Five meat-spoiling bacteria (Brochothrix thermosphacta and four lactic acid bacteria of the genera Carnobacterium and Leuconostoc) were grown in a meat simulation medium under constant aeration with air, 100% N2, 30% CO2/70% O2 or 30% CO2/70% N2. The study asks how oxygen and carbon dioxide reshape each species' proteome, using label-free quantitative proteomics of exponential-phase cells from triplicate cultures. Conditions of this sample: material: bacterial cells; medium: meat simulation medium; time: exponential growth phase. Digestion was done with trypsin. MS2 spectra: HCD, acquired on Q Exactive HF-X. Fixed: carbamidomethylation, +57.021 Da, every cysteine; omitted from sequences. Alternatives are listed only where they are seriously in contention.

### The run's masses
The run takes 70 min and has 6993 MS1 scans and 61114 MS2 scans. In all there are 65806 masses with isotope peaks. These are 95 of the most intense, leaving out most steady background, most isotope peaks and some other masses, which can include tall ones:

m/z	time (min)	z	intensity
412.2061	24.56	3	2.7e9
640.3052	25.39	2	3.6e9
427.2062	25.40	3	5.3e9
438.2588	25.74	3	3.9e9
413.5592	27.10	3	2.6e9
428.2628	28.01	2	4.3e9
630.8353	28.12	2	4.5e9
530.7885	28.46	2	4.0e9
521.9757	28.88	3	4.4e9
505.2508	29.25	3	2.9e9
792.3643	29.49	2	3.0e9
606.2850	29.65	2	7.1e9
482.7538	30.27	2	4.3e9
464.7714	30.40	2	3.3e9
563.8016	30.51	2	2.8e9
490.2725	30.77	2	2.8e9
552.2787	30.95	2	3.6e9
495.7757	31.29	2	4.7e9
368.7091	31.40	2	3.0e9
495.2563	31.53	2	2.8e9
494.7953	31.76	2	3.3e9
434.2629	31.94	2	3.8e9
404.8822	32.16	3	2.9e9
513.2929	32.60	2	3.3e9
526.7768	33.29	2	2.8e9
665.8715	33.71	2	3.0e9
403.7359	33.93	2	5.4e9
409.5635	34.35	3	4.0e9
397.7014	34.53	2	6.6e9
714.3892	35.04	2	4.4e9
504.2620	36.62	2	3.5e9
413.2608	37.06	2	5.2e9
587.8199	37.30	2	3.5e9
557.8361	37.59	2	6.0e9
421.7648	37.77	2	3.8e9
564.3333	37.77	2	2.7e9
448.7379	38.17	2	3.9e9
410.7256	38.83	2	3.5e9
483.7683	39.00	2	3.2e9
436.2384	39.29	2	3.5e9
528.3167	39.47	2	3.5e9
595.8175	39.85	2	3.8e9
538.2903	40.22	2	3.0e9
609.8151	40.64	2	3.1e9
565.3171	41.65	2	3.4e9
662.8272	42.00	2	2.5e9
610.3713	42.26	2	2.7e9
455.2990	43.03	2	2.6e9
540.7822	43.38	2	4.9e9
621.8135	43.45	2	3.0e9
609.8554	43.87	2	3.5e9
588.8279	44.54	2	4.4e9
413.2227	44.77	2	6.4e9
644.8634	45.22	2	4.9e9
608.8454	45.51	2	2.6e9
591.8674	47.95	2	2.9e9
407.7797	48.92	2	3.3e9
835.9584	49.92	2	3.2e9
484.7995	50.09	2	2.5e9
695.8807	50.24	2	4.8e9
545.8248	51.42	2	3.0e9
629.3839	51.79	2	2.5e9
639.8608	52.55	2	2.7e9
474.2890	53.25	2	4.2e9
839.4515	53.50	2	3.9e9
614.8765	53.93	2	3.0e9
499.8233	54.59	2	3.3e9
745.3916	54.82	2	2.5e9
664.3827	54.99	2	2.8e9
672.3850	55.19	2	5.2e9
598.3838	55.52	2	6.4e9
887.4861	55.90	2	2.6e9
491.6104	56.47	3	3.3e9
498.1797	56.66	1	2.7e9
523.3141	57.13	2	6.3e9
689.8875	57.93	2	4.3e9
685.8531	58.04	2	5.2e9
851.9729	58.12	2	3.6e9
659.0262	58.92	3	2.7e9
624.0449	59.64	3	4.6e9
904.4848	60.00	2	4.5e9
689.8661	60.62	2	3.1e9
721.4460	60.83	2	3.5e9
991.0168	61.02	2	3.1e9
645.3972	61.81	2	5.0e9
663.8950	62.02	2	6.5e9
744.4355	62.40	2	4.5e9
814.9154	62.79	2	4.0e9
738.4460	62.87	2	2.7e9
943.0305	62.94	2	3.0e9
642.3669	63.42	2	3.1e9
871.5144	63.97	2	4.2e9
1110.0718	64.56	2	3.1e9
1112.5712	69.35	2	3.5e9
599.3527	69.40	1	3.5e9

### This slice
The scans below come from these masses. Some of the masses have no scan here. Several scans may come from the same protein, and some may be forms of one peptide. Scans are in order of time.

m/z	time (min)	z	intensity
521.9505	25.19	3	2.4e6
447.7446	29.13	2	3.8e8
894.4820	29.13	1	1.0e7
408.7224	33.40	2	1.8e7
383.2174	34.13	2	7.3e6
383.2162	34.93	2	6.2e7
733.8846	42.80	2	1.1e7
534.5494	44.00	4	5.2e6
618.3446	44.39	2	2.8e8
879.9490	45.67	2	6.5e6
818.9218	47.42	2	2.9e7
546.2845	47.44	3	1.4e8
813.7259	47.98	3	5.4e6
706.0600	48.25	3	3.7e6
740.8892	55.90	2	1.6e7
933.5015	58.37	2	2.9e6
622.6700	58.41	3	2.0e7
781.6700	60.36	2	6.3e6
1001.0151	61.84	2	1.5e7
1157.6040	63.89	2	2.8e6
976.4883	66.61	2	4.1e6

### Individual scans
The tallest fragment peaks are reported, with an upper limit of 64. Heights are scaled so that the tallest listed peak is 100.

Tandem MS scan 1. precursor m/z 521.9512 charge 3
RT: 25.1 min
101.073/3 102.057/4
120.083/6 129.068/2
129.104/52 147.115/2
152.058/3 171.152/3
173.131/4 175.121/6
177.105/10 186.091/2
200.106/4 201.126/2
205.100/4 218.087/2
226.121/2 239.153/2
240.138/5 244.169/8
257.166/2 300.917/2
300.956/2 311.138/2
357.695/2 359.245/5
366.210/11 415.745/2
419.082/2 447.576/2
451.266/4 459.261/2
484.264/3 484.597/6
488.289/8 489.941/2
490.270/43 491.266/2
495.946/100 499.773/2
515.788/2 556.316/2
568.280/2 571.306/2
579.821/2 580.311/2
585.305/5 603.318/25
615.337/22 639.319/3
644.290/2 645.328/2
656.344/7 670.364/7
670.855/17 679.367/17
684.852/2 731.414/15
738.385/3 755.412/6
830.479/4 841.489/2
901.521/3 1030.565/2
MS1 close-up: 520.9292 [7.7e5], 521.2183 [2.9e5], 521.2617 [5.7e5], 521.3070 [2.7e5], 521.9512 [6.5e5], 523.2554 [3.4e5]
Identified fragments: none
Sequence: no reliable match

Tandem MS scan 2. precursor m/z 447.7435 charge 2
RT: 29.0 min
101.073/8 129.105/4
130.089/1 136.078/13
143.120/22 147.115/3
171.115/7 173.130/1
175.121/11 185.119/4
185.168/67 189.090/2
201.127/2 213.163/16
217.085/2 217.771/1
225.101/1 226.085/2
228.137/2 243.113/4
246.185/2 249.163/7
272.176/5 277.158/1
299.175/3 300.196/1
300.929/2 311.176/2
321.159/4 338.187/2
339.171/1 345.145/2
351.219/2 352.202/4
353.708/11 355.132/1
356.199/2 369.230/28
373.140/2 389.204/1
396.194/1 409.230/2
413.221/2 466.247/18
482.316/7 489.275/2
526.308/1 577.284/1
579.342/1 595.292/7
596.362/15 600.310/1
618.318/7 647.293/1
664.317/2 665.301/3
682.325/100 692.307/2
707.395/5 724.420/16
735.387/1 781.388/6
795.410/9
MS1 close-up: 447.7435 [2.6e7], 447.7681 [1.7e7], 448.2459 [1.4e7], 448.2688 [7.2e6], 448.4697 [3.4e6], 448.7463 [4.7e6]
Identified fragments:
| m/z | ion |
|---|---|
| 175.121 | y1 |
| 338.187 | y2 |
| 409.230 | y3 |
| 466.247 | y4 |
| 595.292 | y5 |
| 682.325 | y6 |
| 795.410 | y7 |
| 213.163 | b2 |
| 300.196 | b3 |
| 321.159 | y2-NH3 |
| 577.284 | y5-H2O |
| 664.317 | y6-H2O |
| 665.301 | y6-NH3 |
| 389.204 | y7-H2O 2+ |
| 185.168 | a2 |
| 173.130 | internal IS-CO |
| 189.090 | internal SE-CO |
| 201.127 | internal IS |
| 217.085 | internal SE |
| 345.145 | internal SEGA |
| 136.078 | imm. Y |
Sequence: VISEGAYR
Estimated probability: 99%
From: Alpha,alpha-phosphotrehalase (treC, A0A7Z8D0K5)
Probably co-isolated: AVQNLPPR [z=2] - b2 171.115, y2 272.176, b3 299.175, y3 369.230, b4 413.221, y4 482.316, b5 526.308, y5 596.362, y6 724.420

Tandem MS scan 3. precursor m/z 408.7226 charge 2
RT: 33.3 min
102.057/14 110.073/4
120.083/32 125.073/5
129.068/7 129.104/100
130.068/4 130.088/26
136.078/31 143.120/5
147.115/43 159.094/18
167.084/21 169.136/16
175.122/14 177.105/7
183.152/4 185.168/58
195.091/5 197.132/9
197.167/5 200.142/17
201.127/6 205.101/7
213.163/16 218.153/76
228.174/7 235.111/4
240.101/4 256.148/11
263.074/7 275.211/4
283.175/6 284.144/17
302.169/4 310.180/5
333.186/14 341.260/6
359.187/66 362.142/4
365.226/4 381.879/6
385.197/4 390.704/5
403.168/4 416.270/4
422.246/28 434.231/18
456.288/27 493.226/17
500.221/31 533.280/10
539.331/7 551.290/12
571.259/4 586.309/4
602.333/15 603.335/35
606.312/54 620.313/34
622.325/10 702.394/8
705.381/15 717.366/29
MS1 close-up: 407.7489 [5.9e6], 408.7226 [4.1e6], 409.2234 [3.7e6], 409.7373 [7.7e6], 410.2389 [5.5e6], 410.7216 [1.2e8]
Identified fragments:
| m/z | ion |
|---|---|
| 147.115 | y1 |
| 218.153 | y2 |
| 434.231 | y4 |
| 620.313 | y5 |
| 717.366 | y6 |
| 359.187 | y6 2+ |
| 197.132 | b2 |
| 129.104 | y1-H2O |
| 130.088 | y1-NH3 |
| 200.142 | y2-H2O |
| 201.127 | y2-NH3 |
| 169.136 | a2 |
| 403.168 | internal WTD |
| 500.221 | internal PWTD |
| 571.259 | internal PWTDA |
| 159.094 | imm. W |
Sequence: VPWTDAK
Estimated probability: 99%
From: Glutamate dehydrogenase (CKN69_11265, A0A5F0MCN0)

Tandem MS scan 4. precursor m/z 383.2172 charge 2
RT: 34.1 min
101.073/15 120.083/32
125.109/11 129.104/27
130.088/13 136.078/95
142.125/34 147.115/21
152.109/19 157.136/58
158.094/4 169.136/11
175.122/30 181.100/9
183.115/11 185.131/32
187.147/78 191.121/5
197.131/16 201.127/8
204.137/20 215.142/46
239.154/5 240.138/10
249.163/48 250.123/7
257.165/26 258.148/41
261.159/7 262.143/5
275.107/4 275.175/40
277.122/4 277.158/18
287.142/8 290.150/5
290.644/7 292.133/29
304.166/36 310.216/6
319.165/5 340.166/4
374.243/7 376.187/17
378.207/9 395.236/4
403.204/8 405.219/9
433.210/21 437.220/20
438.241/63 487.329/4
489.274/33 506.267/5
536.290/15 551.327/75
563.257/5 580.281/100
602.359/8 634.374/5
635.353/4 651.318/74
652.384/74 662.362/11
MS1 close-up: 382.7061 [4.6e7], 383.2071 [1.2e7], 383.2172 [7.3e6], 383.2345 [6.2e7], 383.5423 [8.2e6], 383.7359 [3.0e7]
Identified fragments:
| m/z | ion |
|---|---|
| 147.115 | y1 |
| 204.137 | y2 |
| 319.165 | y3 |
| 376.187 | y4 |
| 489.274 | y5 |
| 602.359 | y6 |
| 277.158 | b2 |
| 129.104 | y1-H2O |
| 130.088 | y1-NH3 |
| 249.163 | a2 |
| 136.078 | imm. Y |
Sequence: YLIGN[Deamidated]GK
Estimated probability: 95%
From: Alpha,alpha-phosphotrehalase (treC, A0A7Z8D0K5)

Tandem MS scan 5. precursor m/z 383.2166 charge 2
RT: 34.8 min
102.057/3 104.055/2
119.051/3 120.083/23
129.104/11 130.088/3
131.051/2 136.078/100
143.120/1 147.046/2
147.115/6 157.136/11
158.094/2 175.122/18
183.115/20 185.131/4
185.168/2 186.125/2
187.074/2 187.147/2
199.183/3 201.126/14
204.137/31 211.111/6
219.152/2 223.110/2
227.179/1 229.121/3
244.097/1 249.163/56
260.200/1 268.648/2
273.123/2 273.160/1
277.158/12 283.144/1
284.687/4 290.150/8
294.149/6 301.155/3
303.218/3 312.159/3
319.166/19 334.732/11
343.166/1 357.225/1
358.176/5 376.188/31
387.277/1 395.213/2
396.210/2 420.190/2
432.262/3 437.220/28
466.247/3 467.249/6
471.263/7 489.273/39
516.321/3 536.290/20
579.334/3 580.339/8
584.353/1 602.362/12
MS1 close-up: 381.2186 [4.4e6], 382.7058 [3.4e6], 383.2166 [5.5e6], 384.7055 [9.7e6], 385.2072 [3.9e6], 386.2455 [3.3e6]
Same precursor as scan 4. Shared peaks include scan 4's b2, y1, y2, y3, y4, y5 and y6.
Identified fragments:
| m/z | ion |
|---|---|
| 147.115 | y1 |
| 204.137 | y2 |
| 319.166 | y3 |
| 376.188 | y4 |
| 489.273 | y5 |
| 602.362 | y6 |
| 277.158 | b2 |
| 129.104 | y1-H2O |
| 130.088 | y1-NH3 |
| 186.125 | y2-H2O |
| 301.155 | y3-H2O |
| 358.176 | y4-H2O |
| 249.163 | a2 |
| 199.183 | internal LI-CO |
| 227.179 | internal LI |
| 343.166 | internal IGN[Deamidated]G |
| 136.078 | imm. Y |
Sequence: YLIGN[Deamidated]GK
Estimated probability: 98%
From: Alpha,alpha-phosphotrehalase (treC, A0A7Z8D0K5)

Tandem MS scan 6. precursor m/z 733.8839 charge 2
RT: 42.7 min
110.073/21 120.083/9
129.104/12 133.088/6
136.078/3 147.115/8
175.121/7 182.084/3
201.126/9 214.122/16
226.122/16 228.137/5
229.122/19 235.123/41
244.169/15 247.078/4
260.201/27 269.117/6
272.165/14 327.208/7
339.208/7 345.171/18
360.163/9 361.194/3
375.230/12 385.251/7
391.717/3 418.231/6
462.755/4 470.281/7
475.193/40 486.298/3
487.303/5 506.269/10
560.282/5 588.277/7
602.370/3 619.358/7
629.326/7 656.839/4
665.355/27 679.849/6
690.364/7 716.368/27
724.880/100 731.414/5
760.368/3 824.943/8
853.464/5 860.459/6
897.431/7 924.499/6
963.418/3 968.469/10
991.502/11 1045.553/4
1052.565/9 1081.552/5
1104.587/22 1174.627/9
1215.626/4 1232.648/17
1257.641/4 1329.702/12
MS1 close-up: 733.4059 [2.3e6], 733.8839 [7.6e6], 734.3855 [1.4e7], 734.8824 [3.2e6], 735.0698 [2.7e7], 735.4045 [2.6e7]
Identified fragments:
| m/z | ion |
|---|---|
| 175.121 | y1 |
| 602.370 | y5 |
| 731.414 | y6 |
| 860.459 | y7 |
| 991.502 | y8 |
| 1104.587 | y9 |
| 1232.648 | y10 |
| 1329.702 | y11 |
| 665.355 | y11 2+ |
| 235.123 | b2 |
| 1215.626 | y10-NH3 |
| 656.839 | y11-NH3 2+ |
| 345.171 | b3-H2O |
| 724.880 | parent-H2O 2+ |
| 201.126 | internal LS |
| 226.122 | internal PQ |
| 228.137 | internal NI |
| 339.208 | internal PQL |
| 110.073 | imm. H |
Sequence: HPQLMEENILSR
Estimated probability: 99%
From: Glutamate dehydrogenase (CKN69_11265, A0A5F0MCN0)

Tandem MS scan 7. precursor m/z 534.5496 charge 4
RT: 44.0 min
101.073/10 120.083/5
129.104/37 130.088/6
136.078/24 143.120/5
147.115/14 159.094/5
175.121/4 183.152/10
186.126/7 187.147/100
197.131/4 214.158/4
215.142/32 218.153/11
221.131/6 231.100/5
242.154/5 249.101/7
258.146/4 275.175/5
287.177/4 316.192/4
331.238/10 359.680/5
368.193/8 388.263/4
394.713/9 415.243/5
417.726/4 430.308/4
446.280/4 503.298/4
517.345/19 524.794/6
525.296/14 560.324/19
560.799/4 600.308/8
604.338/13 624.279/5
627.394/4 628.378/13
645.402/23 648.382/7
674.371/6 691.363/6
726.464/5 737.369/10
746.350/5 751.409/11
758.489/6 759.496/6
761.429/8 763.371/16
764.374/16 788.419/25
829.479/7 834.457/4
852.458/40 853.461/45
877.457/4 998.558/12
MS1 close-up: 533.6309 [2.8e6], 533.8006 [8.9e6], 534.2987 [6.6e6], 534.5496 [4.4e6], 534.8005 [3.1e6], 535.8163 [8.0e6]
Identified fragments:
| m/z | ion |
|---|---|
| 175.121 | y1 |
| 446.280 | y4 |
| 503.298 | y5 |
| 560.324 | y6 |
| 691.363 | y7 |
| 788.419 | y8 |
| 394.713 | y8 2+ |
| 998.558 | y10 |
| 674.371 | y21 3+ |
| 737.369 | b8 |
| 258.146 | a3 |
Sequence: LN[Deamidated]GSHAGVLTGKPIPMGGSLAR with an M+1 precursor
Estimated probability: 85%
Alternatives: something unlisted - 15%
From: Glutamate dehydrogenase (CKN69_11265, A0A5F0MCN0)

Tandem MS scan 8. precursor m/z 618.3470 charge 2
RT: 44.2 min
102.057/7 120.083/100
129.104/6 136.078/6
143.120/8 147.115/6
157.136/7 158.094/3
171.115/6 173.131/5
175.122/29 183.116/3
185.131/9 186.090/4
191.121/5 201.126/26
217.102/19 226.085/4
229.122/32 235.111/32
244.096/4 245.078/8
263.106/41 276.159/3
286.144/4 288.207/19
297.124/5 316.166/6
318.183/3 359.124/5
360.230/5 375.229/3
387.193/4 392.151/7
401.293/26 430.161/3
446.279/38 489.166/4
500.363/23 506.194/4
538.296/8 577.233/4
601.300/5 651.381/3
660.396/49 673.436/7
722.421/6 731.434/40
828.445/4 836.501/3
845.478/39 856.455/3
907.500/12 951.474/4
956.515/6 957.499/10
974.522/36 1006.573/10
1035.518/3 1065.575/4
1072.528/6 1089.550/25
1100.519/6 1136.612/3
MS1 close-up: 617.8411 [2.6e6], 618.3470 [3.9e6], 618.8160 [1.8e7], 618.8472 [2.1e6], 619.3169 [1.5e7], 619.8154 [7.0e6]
Identified fragments:
| m/z | ion |
|---|---|
| 147.115 | y1 |
| 360.230 | y3 |
| 673.436 | y6 |
| 836.501 | y7 |
| 1065.575 | y9 |
| 1136.612 | y10 |
| 171.115 | b2 |
| 286.144 | b3 |
| 129.104 | y1-H2O |
| 143.120 | a2 |
| 136.078 | imm. Y |
Sequence: VADNYSLINVK
Estimated probability: 90%
From: Alpha,alpha-phosphotrehalase (treC, A0A7Z8D0K5)
Probably co-isolated: FDENACVIIR [z=2] - y1 175.122, b2 263.106, y2 288.207, b3 392.151, y3 401.293, y4 500.363, b4 506.194, b5 577.233, y5 660.396, y6 731.434, y7 845.478, y8 974.522, y9 1089.550

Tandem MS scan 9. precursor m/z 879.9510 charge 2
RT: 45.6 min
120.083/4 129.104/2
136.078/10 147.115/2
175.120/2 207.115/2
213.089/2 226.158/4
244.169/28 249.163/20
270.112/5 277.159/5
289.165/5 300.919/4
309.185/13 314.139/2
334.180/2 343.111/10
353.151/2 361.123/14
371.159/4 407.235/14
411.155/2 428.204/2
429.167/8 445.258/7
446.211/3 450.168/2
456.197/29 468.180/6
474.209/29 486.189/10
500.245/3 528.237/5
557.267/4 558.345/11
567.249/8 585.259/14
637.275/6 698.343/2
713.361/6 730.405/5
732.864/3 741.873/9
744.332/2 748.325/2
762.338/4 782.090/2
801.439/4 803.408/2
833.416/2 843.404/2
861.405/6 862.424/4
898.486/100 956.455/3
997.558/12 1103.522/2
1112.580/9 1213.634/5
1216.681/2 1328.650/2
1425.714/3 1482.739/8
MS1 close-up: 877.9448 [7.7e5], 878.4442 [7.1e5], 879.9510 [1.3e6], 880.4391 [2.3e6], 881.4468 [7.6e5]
Identified fragments:
| m/z | ion |
|---|---|
| 175.120 | y1 |
| 289.165 | y3 |
| 445.258 | y5 |
| 558.345 | y6 |
| 801.439 | y9 |
| 898.486 | y10 |
| 997.558 | y11 |
| 1112.580 | y12 |
| 1213.634 | y13 |
| 1328.650 | y14 |
| 1425.714 | y15 |
| 713.361 | y15 2+ |
| 1482.739 | y16 |
| 741.873 | y16 2+ |
| 277.159 | b2 |
| 334.180 | b3 |
| 762.338 | b7 |
| 861.405 | b8 |
| 732.864 | y16-H2O 2+ |
| 744.332 | b7-H2O |
| 843.404 | b8-H2O |
| 249.163 | a2 |
| 833.416 | a8 |
| 213.089 | internal PD |
| 270.112 | internal GPD |
| 314.139 | internal PDT |
| 371.159 | internal GPDT |
| 429.167 | internal PDTD |
| 528.237 | internal PDTDV |
| 136.078 | imm. Y |
Sequence: YIGPDTDVPAGDIGVGGR
Estimated probability: 99%
From: Glutamate dehydrogenase (CKN69_11265, A0A5F0MCN0)

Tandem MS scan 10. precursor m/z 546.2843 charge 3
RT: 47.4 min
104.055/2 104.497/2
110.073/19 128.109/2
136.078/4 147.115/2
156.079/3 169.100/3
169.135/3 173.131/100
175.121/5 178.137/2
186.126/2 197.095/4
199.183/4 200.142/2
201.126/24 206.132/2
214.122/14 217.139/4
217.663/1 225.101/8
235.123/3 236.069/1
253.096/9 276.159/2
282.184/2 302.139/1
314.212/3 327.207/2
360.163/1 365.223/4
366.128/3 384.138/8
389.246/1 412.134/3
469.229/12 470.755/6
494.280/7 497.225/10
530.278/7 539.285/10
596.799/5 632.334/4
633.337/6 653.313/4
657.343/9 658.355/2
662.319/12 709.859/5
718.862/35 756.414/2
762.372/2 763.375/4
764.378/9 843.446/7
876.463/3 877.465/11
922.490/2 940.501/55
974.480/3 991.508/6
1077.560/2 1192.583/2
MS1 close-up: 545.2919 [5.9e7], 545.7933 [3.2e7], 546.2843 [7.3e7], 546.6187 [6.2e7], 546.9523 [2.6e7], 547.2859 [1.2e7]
Identified fragments:
| m/z | ion |
|---|---|
| 175.121 | y1 |
| 494.280 | y4 |
| 657.343 | y5 |
| 756.414 | y6 |
| 843.446 | y7 |
| 940.501 | y8 |
| 470.755 | y8 2+ |
| 1077.560 | y9 |
| 539.285 | y9 2+ |
| 1192.583 | y10 |
| 596.799 | y10 2+ |
| 662.319 | y11 2+ |
| 718.862 | y12 2+ |
| 201.126 | b2 |
| 314.212 | b3 |
| 922.490 | y8-H2O |
| 530.278 | y9-H2O 2+ |
| 653.313 | y11-H2O 2+ |
| 709.859 | y12-H2O 2+ |
| 173.131 | a2 |
| 225.101 | internal DH-CO |
| 235.123 | internal HP |
| 253.096 | internal DH |
| 360.163 | internal LMD |
| 384.138 | internal MDH |
| 497.225 | internal LMDH |
| 104.055 | imm. M |
| 110.073 | imm. H |
| 136.078 | imm. Y |
Sequence: SLLMDHPSVYGYVR
Estimated probability: 99%
From: Alpha,alpha-phosphotrehalase (treC, A0A7Z8D0K5)
Probably co-isolated: VNLMNELEK [z=2] - y1 147.115, b2 214.122, y2 276.159, b3 327.207, y3 389.246, y5 632.334, y6 763.375, y7 876.463

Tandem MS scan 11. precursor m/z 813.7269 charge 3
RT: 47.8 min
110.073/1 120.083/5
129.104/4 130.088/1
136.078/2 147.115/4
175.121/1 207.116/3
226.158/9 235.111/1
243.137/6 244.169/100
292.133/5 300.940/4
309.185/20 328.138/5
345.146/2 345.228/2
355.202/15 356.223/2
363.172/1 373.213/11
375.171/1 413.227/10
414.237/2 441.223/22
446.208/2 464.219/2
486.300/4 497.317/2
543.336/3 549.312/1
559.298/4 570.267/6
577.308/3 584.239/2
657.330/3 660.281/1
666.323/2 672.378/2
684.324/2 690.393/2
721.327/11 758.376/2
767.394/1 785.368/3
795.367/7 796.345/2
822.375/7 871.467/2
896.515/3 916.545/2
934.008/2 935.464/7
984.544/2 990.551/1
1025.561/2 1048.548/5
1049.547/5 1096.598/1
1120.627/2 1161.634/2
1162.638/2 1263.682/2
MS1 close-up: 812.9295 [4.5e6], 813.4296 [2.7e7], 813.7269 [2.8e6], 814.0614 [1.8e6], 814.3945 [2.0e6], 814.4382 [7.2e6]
Identified fragments:
| m/z | ion |
|---|---|
| 147.115 | y1 |
| 543.336 | y4 |
| 1120.627 | y10 |
| 660.281 | b5 |
| 130.088 | y1-NH3 |
| 328.138 | b3-H2O |
| 120.083 | imm. F |
Sequence: TPM[Oxidation]QWDETENAGFSTGKPWLK
Estimated probability: 60%
Alternatives: something unlisted - 40%
From: Alpha,alpha-phosphotrehalase (treC, A0A7Z8D0K5), if the peptide is right

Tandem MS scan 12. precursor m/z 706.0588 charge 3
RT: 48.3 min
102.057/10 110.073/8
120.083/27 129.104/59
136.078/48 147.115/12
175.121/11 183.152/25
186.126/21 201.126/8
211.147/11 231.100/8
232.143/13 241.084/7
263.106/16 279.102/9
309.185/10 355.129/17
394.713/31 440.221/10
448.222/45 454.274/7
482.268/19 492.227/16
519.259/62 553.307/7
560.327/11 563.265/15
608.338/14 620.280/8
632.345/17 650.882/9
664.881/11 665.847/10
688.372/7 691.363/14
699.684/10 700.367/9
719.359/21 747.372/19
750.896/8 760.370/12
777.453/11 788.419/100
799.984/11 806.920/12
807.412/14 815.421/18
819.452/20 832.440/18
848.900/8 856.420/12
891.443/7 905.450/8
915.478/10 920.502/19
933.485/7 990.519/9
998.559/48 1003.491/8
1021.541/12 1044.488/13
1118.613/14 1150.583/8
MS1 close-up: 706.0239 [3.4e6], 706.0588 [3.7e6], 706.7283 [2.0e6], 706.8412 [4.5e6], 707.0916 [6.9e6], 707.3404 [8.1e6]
Identified fragments:
| m/z | ion |
|---|---|
| 175.121 | y1 |
| 560.327 | y6 |
| 691.363 | y7 |
| 788.419 | y8 |
| 394.713 | y8 2+ |
| 998.559 | y10 |
| 777.453 | y16 2+ |
| 492.227 | b5 |
| 563.265 | b6 |
| 620.280 | b7 |
| 719.359 | b8 |
| 832.440 | b9 |
| 933.485 | b10 |
| 990.519 | b11 |
| 1118.613 | b12 |
| 608.338 | b13 2+ |
| 664.881 | b14 2+ |
| 815.421 | b9-NH3 |
| 915.478 | b10-H2O |
| 110.073 | imm. H |
Sequence: LN[Ammonia-loss]GSHAGVLTGKPIPMGGSLAR
Estimated probability: 70%
Alternatives: something unlisted - 30%
From: Glutamate dehydrogenase (CKN69_11265, A0A5F0MCN0), if the peptide is right

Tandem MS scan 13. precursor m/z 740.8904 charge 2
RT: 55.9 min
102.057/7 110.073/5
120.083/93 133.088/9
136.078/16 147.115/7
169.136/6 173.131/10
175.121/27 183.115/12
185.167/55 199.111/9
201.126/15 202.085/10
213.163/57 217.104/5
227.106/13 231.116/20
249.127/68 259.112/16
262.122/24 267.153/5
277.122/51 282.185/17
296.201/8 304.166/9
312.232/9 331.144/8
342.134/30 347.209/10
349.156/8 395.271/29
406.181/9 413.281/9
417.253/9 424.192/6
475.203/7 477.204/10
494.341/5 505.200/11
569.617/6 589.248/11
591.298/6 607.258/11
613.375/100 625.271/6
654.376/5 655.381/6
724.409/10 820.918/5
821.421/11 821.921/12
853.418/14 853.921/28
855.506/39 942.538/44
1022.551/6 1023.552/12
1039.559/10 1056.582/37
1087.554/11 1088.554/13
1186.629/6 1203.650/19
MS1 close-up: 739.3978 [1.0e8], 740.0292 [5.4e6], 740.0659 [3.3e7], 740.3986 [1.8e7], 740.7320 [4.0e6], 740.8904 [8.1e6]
Identified fragments:
| m/z | ion |
|---|---|
| 175.121 | y1 |
| 304.166 | y2 |
| 417.253 | y3 |
| 613.375 | y5 |
| 855.506 | y7 |
| 942.538 | y8 |
| 1056.582 | y9 |
| 1203.650 | y10 |
| 277.122 | b2 |
| 424.192 | b3 |
| 625.271 | b5 |
| 724.409 | y6-H2O |
| 1039.559 | y9-NH3 |
| 1186.629 | y10-NH3 |
| 259.112 | b2-H2O |
| 406.181 | b3-H2O |
| 607.258 | b5-H2O |
| 102.057 | a1 |
| 249.127 | a2 |
| 173.131 | internal SI-CO |
| 183.115 | internal SI-H2O |
| 185.167 | internal VL-CO |
| 199.111 | internal EP-CO |
| 201.126 | internal SI |
| 202.085 | internal NS |
| 213.163 | internal VL |
| 227.106 | internal EP |
| 262.122 | internal FN |
| 331.144 | internal FNS-H2O |
| 349.156 | internal FNS |
| 120.083 | imm. F |
Sequence: EFFNSIEPVLER with an M+1 precursor
Estimated probability: 99%
From: Glutamate dehydrogenase (CKN69_11265, A0A5F0MCN0)

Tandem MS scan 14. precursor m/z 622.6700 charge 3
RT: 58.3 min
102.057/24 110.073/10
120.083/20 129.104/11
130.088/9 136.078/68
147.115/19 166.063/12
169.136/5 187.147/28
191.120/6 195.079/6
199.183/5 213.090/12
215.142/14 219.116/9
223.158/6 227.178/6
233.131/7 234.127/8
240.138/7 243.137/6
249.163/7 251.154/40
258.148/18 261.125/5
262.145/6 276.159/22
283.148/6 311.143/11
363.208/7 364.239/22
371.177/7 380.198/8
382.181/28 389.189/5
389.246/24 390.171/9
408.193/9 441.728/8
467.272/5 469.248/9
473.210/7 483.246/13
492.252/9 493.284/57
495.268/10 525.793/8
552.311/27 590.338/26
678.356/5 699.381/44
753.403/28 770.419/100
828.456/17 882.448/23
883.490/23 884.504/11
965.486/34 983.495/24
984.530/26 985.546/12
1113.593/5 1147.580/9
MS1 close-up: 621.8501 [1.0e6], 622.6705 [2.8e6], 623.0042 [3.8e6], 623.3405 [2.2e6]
Identified fragments:
| m/z | ion |
|---|---|
| 147.115 | y1 |
| 276.159 | y2 |
| 389.246 | y3 |
| 552.311 | y4 |
| 699.381 | y5 |
| 770.419 | y6 |
| 1113.593 | y9 |
| 251.154 | b2 |
| 364.239 | b3 |
| 493.284 | b4 |
| 590.338 | b5 |
| 753.403 | b6 |
| 882.448 | b7 |
| 441.728 | b7 2+ |
| 983.495 | b8 |
| 492.252 | b8 2+ |
| 129.104 | y1-H2O |
| 130.088 | y1-NH3 |
| 258.148 | y2-H2O |
| 678.356 | y11-H2O 2+ |
| 965.486 | b8-H2O |
| 483.246 | b8-H2O 2+ |
| 223.158 | a2 |
| 187.147 | internal TI-CO |
| 191.120 | internal AF-CO |
| 215.142 | internal TI |
| 219.116 | internal AF |
| 233.131 | internal PY-CO |
| 243.137 | internal LE |
| 261.125 | internal PY |
| 283.148 | internal FY-CO |
| 311.143 | internal FY |
| 380.198 | internal HLE |
| 382.181 | internal AFY |
| 390.171 | internal EPY |
| 495.268 | internal IAFY |
| 102.057 | imm. E |
| 110.073 | imm. H |
| 120.083 | imm. F |
| 136.078 | imm. Y |
Sequence: IHLEPYETIAFYIEK
Estimated probability: 99%
From: Alpha,alpha-phosphotrehalase (treC, A0A7Z8D0K5)

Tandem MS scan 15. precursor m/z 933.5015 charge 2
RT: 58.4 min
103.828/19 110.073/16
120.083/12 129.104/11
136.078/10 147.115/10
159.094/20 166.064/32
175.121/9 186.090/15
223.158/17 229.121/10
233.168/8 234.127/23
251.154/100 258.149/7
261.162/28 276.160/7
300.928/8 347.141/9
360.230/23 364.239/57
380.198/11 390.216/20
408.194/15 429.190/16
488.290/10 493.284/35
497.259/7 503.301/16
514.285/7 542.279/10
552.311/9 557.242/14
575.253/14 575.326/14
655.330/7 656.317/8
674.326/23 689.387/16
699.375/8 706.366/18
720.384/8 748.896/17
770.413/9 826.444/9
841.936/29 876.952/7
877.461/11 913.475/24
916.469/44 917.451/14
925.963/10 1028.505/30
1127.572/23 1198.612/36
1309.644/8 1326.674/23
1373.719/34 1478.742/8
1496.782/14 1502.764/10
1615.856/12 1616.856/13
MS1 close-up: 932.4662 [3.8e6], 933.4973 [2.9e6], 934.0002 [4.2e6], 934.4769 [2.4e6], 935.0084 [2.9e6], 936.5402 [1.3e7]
The same neutral mass as scan 14, at another charge and at about the same time. Recurring here: scan 14's b2, b3, b4, y1, y2, y4, y5 and y6.
Identified fragments:
| m/z | ion |
|---|---|
| 147.115 | y1 |
| 276.160 | y2 |
| 552.311 | y4 |
| 699.375 | y5 |
| 770.413 | y6 |
| 1373.719 | y11 |
| 1502.764 | y12 |
| 1615.856 | y13 |
| 876.952 | y14 2+ |
| 251.154 | b2 |
| 364.239 | b3 |
| 493.284 | b4 |
| 129.104 | y1-H2O |
| 258.149 | y2-H2O |
| 223.158 | a2 |
| 380.198 | internal HLE |
| 110.073 | imm. H |
| 120.083 | imm. F |
| 136.078 | imm. Y |
| 877.461 | y14 2+ 13C |
| 1616.856 | y13 13C |
Sequence: IHLEPYETIAFYIEK
Estimated probability: 99%
From: Alpha,alpha-phosphotrehalase (treC, A0A7Z8D0K5)

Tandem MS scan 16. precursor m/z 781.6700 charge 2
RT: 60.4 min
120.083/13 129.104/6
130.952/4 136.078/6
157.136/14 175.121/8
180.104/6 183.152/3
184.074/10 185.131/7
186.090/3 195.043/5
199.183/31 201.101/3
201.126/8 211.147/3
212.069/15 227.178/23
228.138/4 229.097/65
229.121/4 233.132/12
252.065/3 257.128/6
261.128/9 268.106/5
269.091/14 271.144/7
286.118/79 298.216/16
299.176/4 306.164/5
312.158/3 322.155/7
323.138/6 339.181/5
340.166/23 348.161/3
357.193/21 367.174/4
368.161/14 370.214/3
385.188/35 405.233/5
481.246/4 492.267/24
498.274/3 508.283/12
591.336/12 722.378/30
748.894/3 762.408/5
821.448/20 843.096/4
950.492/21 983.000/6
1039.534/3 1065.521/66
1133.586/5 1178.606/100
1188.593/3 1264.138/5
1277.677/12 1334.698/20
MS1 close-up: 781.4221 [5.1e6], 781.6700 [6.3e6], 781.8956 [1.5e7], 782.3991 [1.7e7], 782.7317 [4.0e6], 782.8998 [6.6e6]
Identified fragments: none
Sequence: unknown

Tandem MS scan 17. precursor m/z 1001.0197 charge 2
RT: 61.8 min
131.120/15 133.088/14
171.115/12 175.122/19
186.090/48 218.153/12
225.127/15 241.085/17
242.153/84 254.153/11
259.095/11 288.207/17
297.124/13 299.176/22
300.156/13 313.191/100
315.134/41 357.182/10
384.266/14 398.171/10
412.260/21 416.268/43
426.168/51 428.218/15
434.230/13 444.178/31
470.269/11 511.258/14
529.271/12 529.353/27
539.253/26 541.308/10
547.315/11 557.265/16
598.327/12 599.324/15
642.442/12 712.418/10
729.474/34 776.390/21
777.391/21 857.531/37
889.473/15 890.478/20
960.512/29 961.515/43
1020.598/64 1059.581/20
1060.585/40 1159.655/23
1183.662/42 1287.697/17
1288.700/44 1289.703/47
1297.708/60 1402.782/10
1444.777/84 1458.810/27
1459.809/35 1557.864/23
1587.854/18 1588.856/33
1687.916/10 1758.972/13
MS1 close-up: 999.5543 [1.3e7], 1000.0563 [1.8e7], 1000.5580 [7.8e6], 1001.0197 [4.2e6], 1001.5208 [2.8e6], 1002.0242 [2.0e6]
Identified fragments:
| m/z | ion |
|---|---|
| 175.122 | y1 |
| 288.207 | y2 |
| 416.268 | y3 |
| 529.353 | y4 |
| 642.442 | y5 |
| 729.474 | y6 |
| 857.531 | y7 |
| 1020.598 | y8 |
| 1183.662 | y9 |
| 1297.708 | y10 |
| 1444.777 | y11 |
| 1557.864 | y12 |
| 259.095 | b2 |
| 444.178 | b4 |
| 557.265 | b5 |
| 241.085 | b2-H2O |
| 426.168 | b4-H2O |
| 539.253 | b5-H2O |
| 529.271 | a5 |
| 297.124 | internal EGQ-H2O |
| 299.176 | internal GQI |
| 315.134 | internal EGQ |
| 428.218 | internal EGQI |
Sequence: EEGQIFNYYQSLIQLR
Estimated probability: 99%
From: Alpha,alpha-phosphotrehalase (treC, A0A7Z8D0K5)
Probably co-isolated: IQAVEGIEVVAINDLTDAK [z=2] - y2 218.153, b2 242.153, b3 313.191, b4 412.260, y4 434.230, b5 541.308, y5 547.315, b6 598.327, y7 776.390, y8 889.473, y9 960.512, y10 1059.581, y12 1287.697

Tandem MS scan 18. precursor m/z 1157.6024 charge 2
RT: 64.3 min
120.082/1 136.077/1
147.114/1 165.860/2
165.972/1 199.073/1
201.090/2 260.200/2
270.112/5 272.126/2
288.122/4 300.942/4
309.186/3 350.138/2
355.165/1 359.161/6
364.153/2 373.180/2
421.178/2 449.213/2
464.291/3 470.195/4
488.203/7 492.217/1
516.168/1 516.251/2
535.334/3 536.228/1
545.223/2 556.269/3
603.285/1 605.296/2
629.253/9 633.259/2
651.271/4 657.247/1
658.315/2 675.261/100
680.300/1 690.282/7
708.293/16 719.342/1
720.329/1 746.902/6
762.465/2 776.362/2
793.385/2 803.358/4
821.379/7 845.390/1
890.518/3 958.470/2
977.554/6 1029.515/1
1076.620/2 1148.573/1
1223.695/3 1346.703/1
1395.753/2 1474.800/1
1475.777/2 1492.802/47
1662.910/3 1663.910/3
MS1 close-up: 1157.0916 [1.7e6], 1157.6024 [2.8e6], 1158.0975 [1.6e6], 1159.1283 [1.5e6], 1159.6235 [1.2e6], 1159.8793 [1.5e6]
Identified fragments:
| m/z | ion |
|---|---|
| 147.114 | y1 |
| 260.200 | y2 |
| 464.291 | y4 |
| 535.334 | y5 |
| 762.465 | y7 |
| 890.518 | y9 |
| 977.554 | y10 |
| 1076.620 | y11 |
| 1223.695 | y12 |
| 1395.753 | y14 |
| 1492.802 | y15 |
| 746.902 | y15 2+ |
| 1662.910 | y17 |
| 288.122 | b3 |
| 359.161 | b4 |
| 488.203 | b5 |
| 651.271 | b6 |
| 708.293 | b7 |
| 821.379 | b8 |
| 1474.800 | y15-H2O |
| 1475.777 | y15-NH3 |
| 199.073 | b2-H2O |
| 270.112 | b3-H2O |
| 470.195 | b5-H2O |
| 633.259 | b6-H2O |
| 690.282 | b7-H2O |
| 803.358 | b8-H2O |
| 680.300 | a7 |
| 793.385 | a8 |
| 1148.573 | parent-NH3 2+ |
| 201.090 | internal AE |
| 272.126 | internal AAE |
| 350.138 | internal EYG |
| 364.153 | internal AEY |
| 421.178 | internal AEYG |
| 516.251 | internal PGDFV |
| 603.285 | internal PGDFVS |
| 120.082 | imm. F |
| 136.077 | imm. Y |
| 1663.910 | y17 13C |
Sequence: DTAAEYGIPGDFVSGANIAGFLK with an M+1 precursor
Estimated probability: 90%
From: Glutamate dehydrogenase (CKN69_11265, A0A5F0MCN0)

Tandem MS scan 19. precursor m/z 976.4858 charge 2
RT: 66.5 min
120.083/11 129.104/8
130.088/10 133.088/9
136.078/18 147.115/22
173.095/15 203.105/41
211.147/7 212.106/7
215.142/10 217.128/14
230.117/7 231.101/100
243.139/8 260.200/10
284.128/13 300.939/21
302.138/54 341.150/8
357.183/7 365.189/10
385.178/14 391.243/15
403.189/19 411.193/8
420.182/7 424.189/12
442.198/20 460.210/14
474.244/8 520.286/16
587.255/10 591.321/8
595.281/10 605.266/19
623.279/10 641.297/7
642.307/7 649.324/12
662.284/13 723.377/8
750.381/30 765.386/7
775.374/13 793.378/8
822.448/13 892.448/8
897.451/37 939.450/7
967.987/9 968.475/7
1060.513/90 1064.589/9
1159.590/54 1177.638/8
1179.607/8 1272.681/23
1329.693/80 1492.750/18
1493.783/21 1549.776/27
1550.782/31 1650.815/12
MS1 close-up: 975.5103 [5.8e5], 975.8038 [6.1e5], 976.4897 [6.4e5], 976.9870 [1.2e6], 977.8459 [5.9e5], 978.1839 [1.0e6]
Identified fragments:
| m/z | ion |
|---|---|
| 147.115 | y1 |
| 260.200 | y2 |
| 391.243 | y3 |
| 520.286 | y4 |
| 649.324 | y5 |
| 750.381 | y6 |
| 897.451 | y7 |
| 1060.513 | y8 |
| 1159.590 | y9 |
| 1272.681 | y10 |
| 1329.693 | y11 |
| 1492.750 | y12 |
| 1549.776 | y13 |
| 1650.815 | y14 |
| 231.101 | b2 |
| 302.138 | b3 |
| 403.189 | b4 |
| 460.210 | b5 |
| 623.279 | b6 |
| 793.378 | b8 |
| 892.448 | b9 |
| 129.104 | y1-H2O |
| 130.088 | y1-NH3 |
| 284.128 | b3-H2O |
| 385.178 | b4-H2O |
| 442.198 | b5-H2O |
| 605.266 | b6-H2O |
| 662.284 | b7-H2O |
| 775.374 | b8-H2O |
| 203.105 | a2 |
| 595.281 | a6 |
| 765.386 | a8 |
| 173.095 | internal AT |
| 212.106 | internal ATG-H2O |
| 230.117 | internal ATG |
| 120.083 | imm. F |
| 136.078 | imm. Y |
| 1550.782 | y13 13C |
Sequence: TEATGYGLVYFTEEMLK
Estimated probability: 99%
From: Glutamate dehydrogenase (CKN69_11265, A0A5F0MCN0)

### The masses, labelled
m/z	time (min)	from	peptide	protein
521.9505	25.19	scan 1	not assigned	-
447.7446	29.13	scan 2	VISEGAYR	treC
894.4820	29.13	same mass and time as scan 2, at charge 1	VISEGAYR	treC
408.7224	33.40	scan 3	VPWTDAK	Glutamate dehydrogenase (A0A5F0MCN0)
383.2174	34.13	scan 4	YLIGN[Deamidated]GK	treC
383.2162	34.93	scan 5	YLIGN[Deamidated]GK	treC
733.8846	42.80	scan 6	HPQLMEENILSR	Glutamate dehydrogenase (A0A5F0MCN0)
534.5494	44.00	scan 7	LN[Deamidated]GSHAGVLTGKPIPMGGSLAR with an M+1 precursor	Glutamate dehydrogenase (A0A5F0MCN0)
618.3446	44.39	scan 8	VADNYSLINVK	treC
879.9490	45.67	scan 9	YIGPDTDVPAGDIGVGGR	Glutamate dehydrogenase (A0A5F0MCN0)
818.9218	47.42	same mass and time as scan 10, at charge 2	SLLMDHPSVYGYVR	treC
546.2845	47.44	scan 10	SLLMDHPSVYGYVR	treC
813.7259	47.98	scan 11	TPM[Oxidation]QWDETENAGFSTGKPWLK (uncertain)	treC, if the peptide is right
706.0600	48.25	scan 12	LN[Ammonia-loss]GSHAGVLTGKPIPMGGSLAR (uncertain)	Glutamate dehydrogenase (A0A5F0MCN0), if the peptide is right
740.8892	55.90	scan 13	EFFNSIEPVLER with an M+1 precursor	Glutamate dehydrogenase (A0A5F0MCN0)
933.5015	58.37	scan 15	IHLEPYETIAFYIEK	treC
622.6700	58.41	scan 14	IHLEPYETIAFYIEK	treC
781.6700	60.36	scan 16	not assigned	-
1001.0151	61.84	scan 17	EEGQIFNYYQSLIQLR	treC
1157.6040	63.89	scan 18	DTAAEYGIPGDFVSGANIAGFLK with an M+1 precursor	Glutamate dehydrogenase (A0A5F0MCN0)
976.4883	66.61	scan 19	TEATGYGLVYFTEEMLK	Glutamate dehydrogenase (A0A5F0MCN0)

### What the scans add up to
- Scans 2, 4, 5, 8, 10, 14, 15 and 17: 6 peptides of Alpha,alpha-phosphotrehalase (treC, A0A7Z8D0K5). These scans cover residues 435-445, 449-464, 469-490, 523-529 and 537-551 of its 551 residues. Scan 11 may belong here too.
- Scans 3, 6, 7, 9, 13, 18 and 19: 7 peptides of Glutamate dehydrogenase (CKN69_11265, A0A5F0MCN0). These scans cover residues 31-54, 66-72, 158-175, 187-225 and 415-437 of its 448 residues. Scan 12 may belong here too.